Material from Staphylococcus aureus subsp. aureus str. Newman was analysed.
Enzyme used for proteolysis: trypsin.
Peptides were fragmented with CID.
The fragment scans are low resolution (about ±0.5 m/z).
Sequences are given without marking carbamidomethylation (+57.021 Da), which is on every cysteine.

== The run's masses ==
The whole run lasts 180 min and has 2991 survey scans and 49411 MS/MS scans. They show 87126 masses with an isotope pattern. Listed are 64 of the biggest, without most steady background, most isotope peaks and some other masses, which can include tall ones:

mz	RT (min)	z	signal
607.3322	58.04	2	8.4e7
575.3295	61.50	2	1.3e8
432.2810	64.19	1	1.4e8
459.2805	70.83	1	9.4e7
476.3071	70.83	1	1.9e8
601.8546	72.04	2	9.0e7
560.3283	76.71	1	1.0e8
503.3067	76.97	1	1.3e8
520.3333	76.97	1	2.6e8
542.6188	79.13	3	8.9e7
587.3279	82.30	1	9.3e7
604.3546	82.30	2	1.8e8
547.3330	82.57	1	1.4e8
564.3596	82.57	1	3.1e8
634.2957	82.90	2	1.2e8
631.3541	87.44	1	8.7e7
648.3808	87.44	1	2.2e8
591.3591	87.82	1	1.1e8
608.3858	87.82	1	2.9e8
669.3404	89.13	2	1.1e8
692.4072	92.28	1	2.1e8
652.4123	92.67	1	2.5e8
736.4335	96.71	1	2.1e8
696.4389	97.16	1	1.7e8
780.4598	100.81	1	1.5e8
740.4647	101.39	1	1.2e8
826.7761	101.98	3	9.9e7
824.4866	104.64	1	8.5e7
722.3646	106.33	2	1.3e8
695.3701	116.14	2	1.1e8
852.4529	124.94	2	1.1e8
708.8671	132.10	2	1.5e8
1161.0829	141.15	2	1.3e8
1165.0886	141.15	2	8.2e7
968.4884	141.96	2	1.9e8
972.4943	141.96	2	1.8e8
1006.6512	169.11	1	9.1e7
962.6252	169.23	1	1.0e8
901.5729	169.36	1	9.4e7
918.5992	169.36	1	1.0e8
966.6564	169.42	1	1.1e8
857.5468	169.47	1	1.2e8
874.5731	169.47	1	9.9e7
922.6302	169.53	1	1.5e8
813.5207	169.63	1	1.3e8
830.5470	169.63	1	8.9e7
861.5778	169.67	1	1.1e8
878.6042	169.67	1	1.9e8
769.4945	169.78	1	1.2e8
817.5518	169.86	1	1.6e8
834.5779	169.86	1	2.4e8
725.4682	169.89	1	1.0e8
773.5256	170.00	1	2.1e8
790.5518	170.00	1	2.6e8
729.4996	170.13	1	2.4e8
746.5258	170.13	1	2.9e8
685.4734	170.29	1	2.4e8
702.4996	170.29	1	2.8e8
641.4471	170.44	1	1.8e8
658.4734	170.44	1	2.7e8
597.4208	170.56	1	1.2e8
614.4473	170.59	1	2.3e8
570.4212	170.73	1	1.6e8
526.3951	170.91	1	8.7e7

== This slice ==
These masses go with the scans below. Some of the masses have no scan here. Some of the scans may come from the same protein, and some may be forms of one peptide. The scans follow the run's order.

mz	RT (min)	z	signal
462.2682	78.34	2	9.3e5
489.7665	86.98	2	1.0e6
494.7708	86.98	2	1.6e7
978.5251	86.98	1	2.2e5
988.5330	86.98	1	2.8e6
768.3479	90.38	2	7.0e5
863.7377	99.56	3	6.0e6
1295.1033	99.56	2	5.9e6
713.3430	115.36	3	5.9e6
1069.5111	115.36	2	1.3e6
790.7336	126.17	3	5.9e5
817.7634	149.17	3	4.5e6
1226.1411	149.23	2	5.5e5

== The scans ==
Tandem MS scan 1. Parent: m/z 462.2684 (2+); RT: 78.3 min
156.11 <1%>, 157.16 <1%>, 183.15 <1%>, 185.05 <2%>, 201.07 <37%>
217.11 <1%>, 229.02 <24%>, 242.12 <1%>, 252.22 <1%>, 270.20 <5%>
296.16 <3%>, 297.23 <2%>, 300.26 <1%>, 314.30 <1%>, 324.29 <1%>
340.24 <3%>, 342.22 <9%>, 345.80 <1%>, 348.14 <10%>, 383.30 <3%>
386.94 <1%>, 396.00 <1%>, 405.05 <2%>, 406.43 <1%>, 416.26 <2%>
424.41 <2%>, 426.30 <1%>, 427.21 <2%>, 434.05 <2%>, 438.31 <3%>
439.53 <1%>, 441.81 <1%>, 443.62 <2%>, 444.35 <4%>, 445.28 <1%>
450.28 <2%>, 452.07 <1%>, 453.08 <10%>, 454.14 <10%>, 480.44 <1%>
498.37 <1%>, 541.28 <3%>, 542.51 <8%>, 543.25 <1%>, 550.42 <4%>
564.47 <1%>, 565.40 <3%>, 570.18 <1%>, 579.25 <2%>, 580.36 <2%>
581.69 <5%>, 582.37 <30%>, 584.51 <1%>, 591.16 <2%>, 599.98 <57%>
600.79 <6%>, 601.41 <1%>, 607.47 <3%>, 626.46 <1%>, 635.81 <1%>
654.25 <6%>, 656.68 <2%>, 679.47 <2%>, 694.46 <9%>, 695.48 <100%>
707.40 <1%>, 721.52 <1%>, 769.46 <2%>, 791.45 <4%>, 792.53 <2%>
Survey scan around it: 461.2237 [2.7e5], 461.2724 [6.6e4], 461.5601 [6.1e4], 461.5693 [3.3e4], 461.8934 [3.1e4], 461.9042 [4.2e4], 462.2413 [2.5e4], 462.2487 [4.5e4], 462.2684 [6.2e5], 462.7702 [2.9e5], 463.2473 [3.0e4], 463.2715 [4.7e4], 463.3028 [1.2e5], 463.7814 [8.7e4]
Peak assignments: 270.20: y_2 +DK[Label:13C(6)15N(2)]; 383.30: y_3 +L; 582.37: y_5 +QA; 695.48: y_6 +I; 348.14: y_6²⁺; 229.02: b_2 +DI; 342.22: b_3 +I; 541.28: b_5 +QA; 565.40: y_5-NH3; 791.45: y_7-NH3; 201.07: a_2; 453.08: p-H2O²⁺; 792.53: y_7-NH3 isotope
Peptide: DIIQALDK[Label:13C(6)15N(2)] (confidence 0.99)
Source protein: homocysteine desulfhydrase (NWMN_0351, A0A0H3KEB2)

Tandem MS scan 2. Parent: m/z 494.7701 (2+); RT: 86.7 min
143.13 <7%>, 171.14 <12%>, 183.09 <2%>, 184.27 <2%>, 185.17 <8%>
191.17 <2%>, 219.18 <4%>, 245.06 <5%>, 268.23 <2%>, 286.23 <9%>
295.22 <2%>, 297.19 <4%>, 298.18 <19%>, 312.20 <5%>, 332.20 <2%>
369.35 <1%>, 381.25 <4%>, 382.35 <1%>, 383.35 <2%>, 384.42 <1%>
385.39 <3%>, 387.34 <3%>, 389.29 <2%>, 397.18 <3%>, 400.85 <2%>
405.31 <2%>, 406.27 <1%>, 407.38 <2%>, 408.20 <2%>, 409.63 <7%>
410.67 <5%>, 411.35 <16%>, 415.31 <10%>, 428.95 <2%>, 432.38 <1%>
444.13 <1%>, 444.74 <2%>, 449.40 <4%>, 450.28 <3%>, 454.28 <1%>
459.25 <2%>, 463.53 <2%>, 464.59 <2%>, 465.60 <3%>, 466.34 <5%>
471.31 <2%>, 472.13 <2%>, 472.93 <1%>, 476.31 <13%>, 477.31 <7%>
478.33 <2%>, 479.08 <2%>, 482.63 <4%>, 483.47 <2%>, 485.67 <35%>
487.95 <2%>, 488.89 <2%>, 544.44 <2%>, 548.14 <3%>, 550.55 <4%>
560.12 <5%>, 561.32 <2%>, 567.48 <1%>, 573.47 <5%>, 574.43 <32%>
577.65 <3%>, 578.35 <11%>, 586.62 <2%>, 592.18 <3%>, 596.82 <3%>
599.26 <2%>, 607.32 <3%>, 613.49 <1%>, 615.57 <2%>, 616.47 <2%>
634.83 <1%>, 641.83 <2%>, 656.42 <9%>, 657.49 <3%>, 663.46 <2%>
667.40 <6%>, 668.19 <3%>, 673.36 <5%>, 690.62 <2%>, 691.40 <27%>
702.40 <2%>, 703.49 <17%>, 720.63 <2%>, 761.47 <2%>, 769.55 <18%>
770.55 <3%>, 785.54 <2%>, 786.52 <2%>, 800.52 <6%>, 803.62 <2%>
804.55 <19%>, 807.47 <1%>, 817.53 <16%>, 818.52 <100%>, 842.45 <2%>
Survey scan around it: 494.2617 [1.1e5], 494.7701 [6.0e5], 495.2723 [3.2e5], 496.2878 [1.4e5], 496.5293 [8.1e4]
Peak assignments: 185.17: y_1 +R[Label:13C(6)15N(4)]; 298.18: y_2 +I; 411.35: y_3 +L; 574.43: y_4 +Y; 703.49: y_5 +E; 818.52: y_6 +D; 466.34: y_7²⁺ +I; 171.14: b_2 +GI; 286.23: b_3 +D; 415.31: b_4 +E; 578.35: b_5 +Y; 691.40: b_6 +L; 804.55: b_7 +I; 800.52: y_6-H2O; 397.18: b_4-H2O; 673.36: b_6-H2O; 786.52: b_7-H2O; 143.13: a_2; 663.46: a_6; 485.67: p-H2O²⁺
Peptide: GIDEYLIR[Label:13C(6)15N(4)] (confidence 0.99)
Source protein: homocysteine desulfhydrase (NWMN_0351, A0A0H3KEB2)

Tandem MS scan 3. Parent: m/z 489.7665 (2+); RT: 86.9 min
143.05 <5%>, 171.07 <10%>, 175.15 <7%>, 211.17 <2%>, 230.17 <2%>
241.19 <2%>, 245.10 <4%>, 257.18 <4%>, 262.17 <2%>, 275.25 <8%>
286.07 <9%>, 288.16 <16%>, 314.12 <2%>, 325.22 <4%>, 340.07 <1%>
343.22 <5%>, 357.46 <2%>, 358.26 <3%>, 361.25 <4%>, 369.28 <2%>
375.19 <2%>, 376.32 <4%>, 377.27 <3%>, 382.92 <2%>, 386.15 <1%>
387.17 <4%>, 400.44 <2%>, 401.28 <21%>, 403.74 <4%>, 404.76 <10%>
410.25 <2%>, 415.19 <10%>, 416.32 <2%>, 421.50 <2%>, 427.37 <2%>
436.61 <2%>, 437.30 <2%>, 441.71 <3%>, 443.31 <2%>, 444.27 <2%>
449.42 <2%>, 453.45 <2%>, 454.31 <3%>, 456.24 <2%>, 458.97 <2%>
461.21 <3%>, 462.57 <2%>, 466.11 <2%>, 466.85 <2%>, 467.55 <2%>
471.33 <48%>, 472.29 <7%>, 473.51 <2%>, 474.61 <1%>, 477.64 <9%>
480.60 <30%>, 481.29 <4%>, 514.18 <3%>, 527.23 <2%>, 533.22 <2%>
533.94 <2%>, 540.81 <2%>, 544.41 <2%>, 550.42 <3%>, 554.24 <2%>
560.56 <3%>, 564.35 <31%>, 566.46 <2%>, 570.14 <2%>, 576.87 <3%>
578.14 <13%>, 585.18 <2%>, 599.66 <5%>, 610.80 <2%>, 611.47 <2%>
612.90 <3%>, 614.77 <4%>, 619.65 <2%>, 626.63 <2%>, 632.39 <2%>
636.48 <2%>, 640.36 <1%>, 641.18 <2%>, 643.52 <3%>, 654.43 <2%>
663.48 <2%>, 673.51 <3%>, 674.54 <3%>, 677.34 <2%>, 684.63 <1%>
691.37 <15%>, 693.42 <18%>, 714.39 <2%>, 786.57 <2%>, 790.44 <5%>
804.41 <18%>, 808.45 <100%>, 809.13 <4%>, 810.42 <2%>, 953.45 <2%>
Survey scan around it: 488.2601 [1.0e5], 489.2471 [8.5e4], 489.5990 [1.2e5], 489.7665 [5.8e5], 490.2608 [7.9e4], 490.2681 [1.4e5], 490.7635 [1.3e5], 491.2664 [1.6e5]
Relative to scan 2, the neutral mass is about 10.01 Da lighter. Shared peaks include that scan's b_2, b_3, b_4, b_5, b_6 and b_7. Moved by the same mass: that scan's y_1 to 175.15, y_2 to 288.16, y_3 to 401.28, y_4 to 564.35, y_5 to 693.42.
Peak assignments: 175.15: y_1 +R; 288.16: y_2 +I; 401.28: y_3 +L; 564.35: y_4 +Y; 693.42: y_5 +E; 808.45: y_6 +D; 404.76: y_6²⁺; 461.21: y_7²⁺ +I; 171.07: b_2 +GI; 286.07: b_3 +D; 415.19: b_4 +E; 578.14: b_5 +Y; 691.37: b_6 +L; 804.41: b_7 +I; 790.44: y_6-H2O; 143.05: a_2; 387.17: a_4; 480.60: p-H2O²⁺; 416.32: b_4 isotope
Peptide: GIDEYLIR (confidence 0.99)
Source protein: homocysteine desulfhydrase (NWMN_0351, A0A0H3KEB2)

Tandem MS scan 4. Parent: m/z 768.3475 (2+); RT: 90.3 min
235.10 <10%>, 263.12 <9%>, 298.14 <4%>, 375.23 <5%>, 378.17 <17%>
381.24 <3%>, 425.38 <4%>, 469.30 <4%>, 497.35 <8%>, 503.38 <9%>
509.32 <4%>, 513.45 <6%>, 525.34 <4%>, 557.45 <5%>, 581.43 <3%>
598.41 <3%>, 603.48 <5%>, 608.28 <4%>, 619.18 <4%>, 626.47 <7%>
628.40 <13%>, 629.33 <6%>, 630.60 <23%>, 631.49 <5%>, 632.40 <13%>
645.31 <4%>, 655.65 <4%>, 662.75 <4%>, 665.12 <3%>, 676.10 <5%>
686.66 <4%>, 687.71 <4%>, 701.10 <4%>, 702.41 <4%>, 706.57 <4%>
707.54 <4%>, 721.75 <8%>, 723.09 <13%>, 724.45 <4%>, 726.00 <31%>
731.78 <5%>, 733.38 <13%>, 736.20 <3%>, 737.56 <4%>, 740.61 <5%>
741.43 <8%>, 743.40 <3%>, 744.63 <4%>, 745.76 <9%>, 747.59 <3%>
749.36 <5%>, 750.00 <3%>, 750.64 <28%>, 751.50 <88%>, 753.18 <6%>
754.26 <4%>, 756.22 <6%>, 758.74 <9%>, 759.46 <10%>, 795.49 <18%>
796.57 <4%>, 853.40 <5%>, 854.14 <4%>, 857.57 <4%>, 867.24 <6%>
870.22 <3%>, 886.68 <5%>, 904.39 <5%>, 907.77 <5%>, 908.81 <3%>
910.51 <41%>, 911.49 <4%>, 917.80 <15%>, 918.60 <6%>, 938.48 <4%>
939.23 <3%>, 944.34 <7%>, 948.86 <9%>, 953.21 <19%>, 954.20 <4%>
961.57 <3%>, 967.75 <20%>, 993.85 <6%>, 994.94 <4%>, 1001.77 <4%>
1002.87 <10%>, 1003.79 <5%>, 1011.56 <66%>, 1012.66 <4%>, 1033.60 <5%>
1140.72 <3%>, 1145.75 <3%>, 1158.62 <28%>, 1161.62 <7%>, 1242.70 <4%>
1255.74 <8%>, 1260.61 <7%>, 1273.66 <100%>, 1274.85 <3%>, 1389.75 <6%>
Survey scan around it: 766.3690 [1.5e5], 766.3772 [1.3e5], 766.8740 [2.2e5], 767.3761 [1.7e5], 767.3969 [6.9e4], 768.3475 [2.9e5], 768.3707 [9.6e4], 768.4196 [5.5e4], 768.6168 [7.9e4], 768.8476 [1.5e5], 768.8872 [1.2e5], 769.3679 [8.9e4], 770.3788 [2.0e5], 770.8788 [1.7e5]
Peak assignments: 375.23: y_3 +VEK; 503.38: y_4 +Q; 632.40: y_5 +E; 795.49: y_6 +Y; 910.51: y_7 +D; 1011.56: y_8 +T; 1158.62: y_9 +F; 1273.66: y_10 +D; 263.12: b_2 +YV; 378.17: b_3 +D; 525.34: b_4 +F; 626.47: b_5 +T; 741.43: b_6 +D; 904.39: b_7 +Y; 1033.60: b_8 +E; 1161.62: b_9 +Q; 1260.61: b_10 +V; 1389.75: b_11 +E; 628.40: y_10-H2O²⁺; 608.28: b_5-H2O; 1242.70: b_10-H2O; 235.10: a_2; 598.41: a_5; 759.46: p-H2O²⁺; 796.57: y_6 isotope; 911.49: y_7 isotope; 1012.66: y_8 isotope; 1274.85: y_10 isotope
Peptide: YVDFTDYEQVEK (confidence 0.99)
Source protein: homocysteine desulfhydrase (NWMN_0351, A0A0H3KEB2)

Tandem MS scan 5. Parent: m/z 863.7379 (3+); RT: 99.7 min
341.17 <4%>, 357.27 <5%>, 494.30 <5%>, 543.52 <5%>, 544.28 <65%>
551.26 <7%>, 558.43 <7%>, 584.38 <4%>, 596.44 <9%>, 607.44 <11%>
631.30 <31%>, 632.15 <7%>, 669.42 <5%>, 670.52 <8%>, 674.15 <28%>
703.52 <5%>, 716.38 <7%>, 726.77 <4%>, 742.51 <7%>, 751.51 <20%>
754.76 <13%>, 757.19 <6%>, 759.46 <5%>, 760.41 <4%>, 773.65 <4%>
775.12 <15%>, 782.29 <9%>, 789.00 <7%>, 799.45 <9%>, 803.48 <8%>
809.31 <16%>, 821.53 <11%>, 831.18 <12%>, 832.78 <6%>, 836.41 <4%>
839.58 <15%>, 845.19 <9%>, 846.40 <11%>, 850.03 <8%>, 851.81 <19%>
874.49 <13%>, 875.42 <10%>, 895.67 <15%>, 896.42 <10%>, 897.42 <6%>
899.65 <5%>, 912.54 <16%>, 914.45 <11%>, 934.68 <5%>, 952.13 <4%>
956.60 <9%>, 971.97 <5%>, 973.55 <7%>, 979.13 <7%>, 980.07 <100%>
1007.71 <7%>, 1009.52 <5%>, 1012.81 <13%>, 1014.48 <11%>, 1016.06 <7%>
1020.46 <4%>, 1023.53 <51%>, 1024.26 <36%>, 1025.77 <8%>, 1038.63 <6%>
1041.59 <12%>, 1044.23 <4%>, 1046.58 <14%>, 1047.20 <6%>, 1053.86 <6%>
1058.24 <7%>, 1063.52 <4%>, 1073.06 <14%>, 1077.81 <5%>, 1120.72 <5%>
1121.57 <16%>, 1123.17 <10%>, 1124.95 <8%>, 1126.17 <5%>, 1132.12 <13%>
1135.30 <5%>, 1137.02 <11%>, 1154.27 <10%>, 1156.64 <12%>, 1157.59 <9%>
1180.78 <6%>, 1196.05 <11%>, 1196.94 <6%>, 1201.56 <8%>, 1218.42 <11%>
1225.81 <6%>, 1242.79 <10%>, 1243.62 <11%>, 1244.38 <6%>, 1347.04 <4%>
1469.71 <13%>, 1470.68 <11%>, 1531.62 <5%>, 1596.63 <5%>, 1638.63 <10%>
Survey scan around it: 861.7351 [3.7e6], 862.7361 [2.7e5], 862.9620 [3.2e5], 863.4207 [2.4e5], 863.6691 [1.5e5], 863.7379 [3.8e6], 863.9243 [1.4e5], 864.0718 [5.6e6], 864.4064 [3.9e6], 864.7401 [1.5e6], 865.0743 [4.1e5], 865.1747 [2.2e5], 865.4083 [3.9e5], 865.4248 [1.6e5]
Peak assignments: 544.28: y_4; 631.30: y_5 +S; 874.49: y_7 +NE; 973.55: y_8 +V; 1120.72: y_9 +F; 674.15: y_11²⁺ +PE; 775.12: y_13²⁺ +DS; 839.58: y_14²⁺ +E; 1196.05: y_20²⁺; 670.52: b_6; 799.45: b_7 +E; 912.54: b_8 +L; 1041.59: b_9 +E; 1156.64: b_10 +D; 1243.62: b_11 +S; 1469.71: b_13 +PE; 809.31: b_14²⁺ +F; 980.07: b_17²⁺ +VNE; 1023.53: b_18²⁺ +S; 1218.42: b_21²⁺ +PYE; 742.51: y_6-H2O; 1016.06: y_17-H2O²⁺; 1073.06: y_18-H2O²⁺; 1014.48: b_18-H2O²⁺; 632.15: y_5 isotope; 1157.59: b_10 isotope; 1470.68: b_13 isotope
Peptide: VVEVNEELEDSPEFVNESPYEK[Label:13C(6)15N(2)] (confidence 0.99)
Source protein: Glycine cleavage system H protein (gcvH, A6QFB6)

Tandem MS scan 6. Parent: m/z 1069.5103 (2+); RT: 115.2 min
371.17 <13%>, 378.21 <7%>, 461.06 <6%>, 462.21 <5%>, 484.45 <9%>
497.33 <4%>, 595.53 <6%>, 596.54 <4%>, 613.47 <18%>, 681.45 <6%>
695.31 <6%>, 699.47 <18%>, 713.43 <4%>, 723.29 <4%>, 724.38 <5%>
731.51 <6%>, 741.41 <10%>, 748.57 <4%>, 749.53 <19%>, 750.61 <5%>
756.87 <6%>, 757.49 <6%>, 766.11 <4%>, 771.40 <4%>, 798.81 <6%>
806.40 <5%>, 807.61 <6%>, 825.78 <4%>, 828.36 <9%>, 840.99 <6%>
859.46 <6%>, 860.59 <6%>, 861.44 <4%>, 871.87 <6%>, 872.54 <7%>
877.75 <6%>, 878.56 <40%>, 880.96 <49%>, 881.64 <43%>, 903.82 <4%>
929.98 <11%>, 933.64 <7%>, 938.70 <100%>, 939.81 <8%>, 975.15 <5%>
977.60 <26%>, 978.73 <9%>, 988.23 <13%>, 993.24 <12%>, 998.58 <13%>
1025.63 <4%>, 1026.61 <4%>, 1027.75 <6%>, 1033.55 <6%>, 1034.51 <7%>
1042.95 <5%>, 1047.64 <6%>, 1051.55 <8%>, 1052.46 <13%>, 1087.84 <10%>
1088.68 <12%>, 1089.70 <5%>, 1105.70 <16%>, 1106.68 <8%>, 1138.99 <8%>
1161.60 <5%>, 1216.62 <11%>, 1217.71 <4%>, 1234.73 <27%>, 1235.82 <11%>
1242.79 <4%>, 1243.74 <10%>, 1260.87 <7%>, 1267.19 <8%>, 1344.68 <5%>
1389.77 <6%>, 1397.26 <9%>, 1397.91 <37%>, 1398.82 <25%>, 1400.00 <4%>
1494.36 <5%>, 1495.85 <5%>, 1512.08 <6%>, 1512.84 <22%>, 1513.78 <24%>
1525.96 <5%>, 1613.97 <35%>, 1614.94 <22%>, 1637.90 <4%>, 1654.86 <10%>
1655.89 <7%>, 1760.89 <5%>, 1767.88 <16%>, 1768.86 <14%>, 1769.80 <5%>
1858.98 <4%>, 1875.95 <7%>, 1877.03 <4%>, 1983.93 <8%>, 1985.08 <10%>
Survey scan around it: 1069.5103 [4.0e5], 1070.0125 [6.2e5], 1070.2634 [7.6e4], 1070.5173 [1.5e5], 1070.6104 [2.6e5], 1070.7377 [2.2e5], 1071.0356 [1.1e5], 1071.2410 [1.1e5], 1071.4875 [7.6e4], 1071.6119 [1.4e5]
Compared with scan 4, the neutral mass is about 602.33 Da heavier. The peaks in common include that scan's b_3, b_6, b_8, b_9 and b_11. Shifted by that mass: that scan's y_3 to 977.60 (y_8 here), y_4 to 1105.70 (y_9 here), y_5 to 1234.73 (y_10 here), y_6 to 1397.91 (y_11 here), y_7 to 1512.84 (y_12 here).
Peak assignments: 371.17: y_3 +TDK[Label:13C(6)15N(2)]; 484.45: y_4 +I; 613.47: y_5 +E; 749.53: y_6 +K[Label:13C(6)15N(2)]; 878.56: y_7 +E; 977.60: y_8 +V; 1105.70: y_9 +Q; 1234.73: y_10 +E; 1397.91: y_11 +Y; 699.47: y_11²⁺; 1512.84: y_12 +D; 1613.97: y_13 +T; 807.61: y_13²⁺; 1760.89: y_14 +F; 880.96: y_14²⁺; 1875.95: y_15 +D; 938.70: y_15²⁺; 988.23: y_16²⁺ +V; 378.21: b_3 +YVD; 741.41: b_6 +FTD; 1033.55: b_8 +YE; 1161.60: b_9 +Q; 1389.77: b_11 +VE; 1654.86: b_13 +K[Label:13C(6)15N(2)]E; 1767.88: b_14 +I; 1983.93: b_16 +TD; 731.51: y_6-H2O; 860.59: y_7-H2O; 1088.68: y_9-NH3; 1495.85: y_12-NH3; 1858.98: y_15-NH3; 723.29: b_6-H2O; 724.38: b_6-NH3; 1637.90: b_13-NH3; 497.33: a_4; 713.43: a_6; 750.61: y_6 isotope; 978.73: y_8 isotope; 1089.70: y_9-NH3 isotope; 1106.68: y_9 isotope; 1235.82: y_10 isotope; 1398.82: y_11 isotope; 1513.78: y_12 isotope; 1614.94: y_13 isotope; 1655.89: b_13 isotope; 1768.86: b_14 isotope; 1877.03: y_15 isotope; 1985.08: b_16 isotope
Peptide: YVDFTDYEQVEK[Label:13C(6)15N(2)]EITDK[Label:13C(6)15N(2)] (confidence 0.99)
Source protein: homocysteine desulfhydrase (NWMN_0351, A0A0H3KEB2)

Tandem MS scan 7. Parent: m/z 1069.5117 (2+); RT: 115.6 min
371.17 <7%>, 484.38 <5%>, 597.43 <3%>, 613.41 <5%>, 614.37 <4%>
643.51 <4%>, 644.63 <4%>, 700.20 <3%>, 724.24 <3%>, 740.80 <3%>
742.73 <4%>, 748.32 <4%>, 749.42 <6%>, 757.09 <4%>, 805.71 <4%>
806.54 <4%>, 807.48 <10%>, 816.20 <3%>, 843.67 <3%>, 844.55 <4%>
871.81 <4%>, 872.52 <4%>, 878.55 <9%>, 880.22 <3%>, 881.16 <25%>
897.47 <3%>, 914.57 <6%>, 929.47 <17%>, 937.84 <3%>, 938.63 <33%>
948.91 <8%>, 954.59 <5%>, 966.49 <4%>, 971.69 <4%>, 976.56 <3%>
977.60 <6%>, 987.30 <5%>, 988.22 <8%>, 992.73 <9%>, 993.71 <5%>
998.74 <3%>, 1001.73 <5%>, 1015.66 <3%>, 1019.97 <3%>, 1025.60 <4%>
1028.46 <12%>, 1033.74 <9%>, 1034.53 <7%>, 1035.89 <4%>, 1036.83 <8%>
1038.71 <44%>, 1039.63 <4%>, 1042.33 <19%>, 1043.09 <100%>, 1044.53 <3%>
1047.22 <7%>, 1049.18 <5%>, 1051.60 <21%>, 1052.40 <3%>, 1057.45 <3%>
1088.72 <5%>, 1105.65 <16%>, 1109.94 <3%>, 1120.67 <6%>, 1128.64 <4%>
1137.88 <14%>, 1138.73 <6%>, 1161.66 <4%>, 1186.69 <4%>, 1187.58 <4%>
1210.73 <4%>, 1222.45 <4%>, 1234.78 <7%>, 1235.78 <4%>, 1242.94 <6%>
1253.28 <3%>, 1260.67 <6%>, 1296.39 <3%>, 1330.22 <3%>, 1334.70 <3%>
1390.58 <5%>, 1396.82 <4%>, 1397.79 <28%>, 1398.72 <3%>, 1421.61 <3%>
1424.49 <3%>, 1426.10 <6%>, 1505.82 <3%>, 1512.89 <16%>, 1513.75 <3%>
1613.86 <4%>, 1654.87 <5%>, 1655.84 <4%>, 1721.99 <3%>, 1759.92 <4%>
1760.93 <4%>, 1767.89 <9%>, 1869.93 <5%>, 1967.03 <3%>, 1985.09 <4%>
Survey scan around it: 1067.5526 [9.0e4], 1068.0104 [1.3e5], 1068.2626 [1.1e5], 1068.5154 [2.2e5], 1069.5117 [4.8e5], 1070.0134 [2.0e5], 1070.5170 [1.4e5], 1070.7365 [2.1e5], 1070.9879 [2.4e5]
The same precursor as scan 6 and at about the same time. The peaks in common include that scan's y_10, y_11, y_12, y_13, y_13²⁺, y_14²⁺, y_15²⁺ and y_16²⁺.
Peak assignments: 371.17: y_3 +TDK[Label:13C(6)15N(2)]; 484.38: y_4 +I; 613.41: y_5 +E; 749.42: y_6 +K[Label:13C(6)15N(2)]; 878.55: y_7 +E; 977.60: y_8 +V; 1105.65: y_9 +Q; 1234.78: y_10 +E; 1397.79: y_11 +Y; 1512.89: y_12 +D; 1613.86: y_13 +T; 807.48: y_13²⁺; 881.16: y_14²⁺ +F; 938.63: y_15²⁺ +D; 988.22: y_16²⁺ +V; 1033.74: b_8; 1161.66: b_9 +Q; 1260.67: b_10 +V; 1654.87: b_13 +EK[Label:13C(6)15N(2)]E; 1767.89: b_14 +I; 992.73: b_16²⁺ +TD; 1088.72: y_9-NH3; 929.47: y_15-H2O²⁺; 1967.03: b_16-NH3; 1235.78: y_10 isotope; 1398.72: y_11 isotope; 1513.75: y_12 isotope; 1655.84: b_13 isotope
Peptide: YVDFTDYEQVEK[Label:13C(6)15N(2)]EITDK[Label:13C(6)15N(2)] (confidence 0.99)
Source protein: homocysteine desulfhydrase (NWMN_0351, A0A0H3KEB2)

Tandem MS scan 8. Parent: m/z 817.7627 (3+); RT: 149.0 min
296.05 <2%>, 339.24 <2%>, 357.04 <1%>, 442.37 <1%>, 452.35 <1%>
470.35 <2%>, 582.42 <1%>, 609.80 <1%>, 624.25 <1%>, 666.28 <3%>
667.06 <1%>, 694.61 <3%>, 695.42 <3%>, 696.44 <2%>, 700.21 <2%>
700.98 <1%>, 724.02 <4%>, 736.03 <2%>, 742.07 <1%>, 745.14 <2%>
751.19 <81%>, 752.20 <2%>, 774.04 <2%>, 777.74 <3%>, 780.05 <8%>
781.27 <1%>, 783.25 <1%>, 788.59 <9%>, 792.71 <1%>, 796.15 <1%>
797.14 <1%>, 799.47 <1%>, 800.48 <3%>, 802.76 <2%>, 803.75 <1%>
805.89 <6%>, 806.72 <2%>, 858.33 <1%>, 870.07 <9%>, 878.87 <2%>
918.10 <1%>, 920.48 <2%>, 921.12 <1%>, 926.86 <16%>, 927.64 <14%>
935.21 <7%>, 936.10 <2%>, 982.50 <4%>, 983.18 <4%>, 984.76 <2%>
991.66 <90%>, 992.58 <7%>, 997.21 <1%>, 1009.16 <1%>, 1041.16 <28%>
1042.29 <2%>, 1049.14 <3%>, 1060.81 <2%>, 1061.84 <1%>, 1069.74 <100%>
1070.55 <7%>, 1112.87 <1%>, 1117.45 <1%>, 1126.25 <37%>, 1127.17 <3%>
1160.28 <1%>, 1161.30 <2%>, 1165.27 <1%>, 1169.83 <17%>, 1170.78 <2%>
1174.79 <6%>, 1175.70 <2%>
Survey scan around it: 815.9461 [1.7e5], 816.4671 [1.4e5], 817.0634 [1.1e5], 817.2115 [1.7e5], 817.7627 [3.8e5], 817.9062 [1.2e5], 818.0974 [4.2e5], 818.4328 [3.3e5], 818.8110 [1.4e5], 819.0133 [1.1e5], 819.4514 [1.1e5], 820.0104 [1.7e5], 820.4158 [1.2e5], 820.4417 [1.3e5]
Peak assignments: 666.28: y_11²⁺; 724.02: y_12²⁺ +D; 788.59: y_13²⁺ +E; 991.66: y_16²⁺ +ENY; 1041.16: y_17²⁺ +V; 694.61: y_17³⁺; 1069.74: y_18²⁺ +G; 1126.25: y_19²⁺ +L; 751.19: y_19³⁺; 1169.83: y_20²⁺ +S; 470.35: b_5; 982.50: y_16-H2O²⁺; 870.07: y_14²⁺ or b_15-H2O²⁺; 926.86: y_15²⁺ or b_16-H2O²⁺
Peptide: LSLGVENYEDIER[Label:13C(6)15N(4)]DIIQALDK[Label:13C(6)15N(2)] (confidence 0.99)
Source protein: homocysteine desulfhydrase (NWMN_0351, A0A0H3KEB2)

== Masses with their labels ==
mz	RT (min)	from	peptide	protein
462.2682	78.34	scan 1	DIIQALDK[Label:13C(6)15N(2)]	homocysteine desulfhydrase (A0A0H3KEB2)
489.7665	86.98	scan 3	GIDEYLIR	homocysteine desulfhydrase (A0A0H3KEB2)
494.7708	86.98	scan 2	GIDEYLIR[Label:13C(6)15N(4)]	homocysteine desulfhydrase (A0A0H3KEB2)
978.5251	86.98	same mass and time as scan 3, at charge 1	GIDEYLIR	homocysteine desulfhydrase (A0A0H3KEB2)
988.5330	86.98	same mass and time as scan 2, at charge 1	GIDEYLIR[Label:13C(6)15N(4)]	homocysteine desulfhydrase (A0A0H3KEB2)
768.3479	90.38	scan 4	YVDFTDYEQVEK	homocysteine desulfhydrase (A0A0H3KEB2)
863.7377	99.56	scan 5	VVEVNEELEDSPEFVNESPYEK[Label:13C(6)15N(2)]	gcvH
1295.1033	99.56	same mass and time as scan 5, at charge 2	VVEVNEELEDSPEFVNESPYEK[Label:13C(6)15N(2)]	gcvH
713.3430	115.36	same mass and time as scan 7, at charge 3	YVDFTDYEQVEK[Label:13C(6)15N(2)]EITDK[Label:13C(6)15N(2)]	homocysteine desulfhydrase (A0A0H3KEB2)
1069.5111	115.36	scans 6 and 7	YVDFTDYEQVEK[Label:13C(6)15N(2)]EITDK[Label:13C(6)15N(2)]	homocysteine desulfhydrase (A0A0H3KEB2)
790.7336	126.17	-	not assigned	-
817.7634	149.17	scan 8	LSLGVENYEDIER[Label:13C(6)15N(4)]DIIQALDK[Label:13C(6)15N(2)]	homocysteine desulfhydrase (A0A0H3KEB2)
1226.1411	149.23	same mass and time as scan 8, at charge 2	LSLGVENYEDIER[Label:13C(6)15N(4)]DIIQALDK[Label:13C(6)15N(2)]	homocysteine desulfhydrase (A0A0H3KEB2)

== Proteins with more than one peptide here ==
- Scans 1, 2, 3, 4, 6, 7 and 8: 5 peptides of homocysteine desulfhydrase (NWMN_0351, A0A0H3KEB2). These scans cover residues 116-132 and 332-360 of its 367 residues.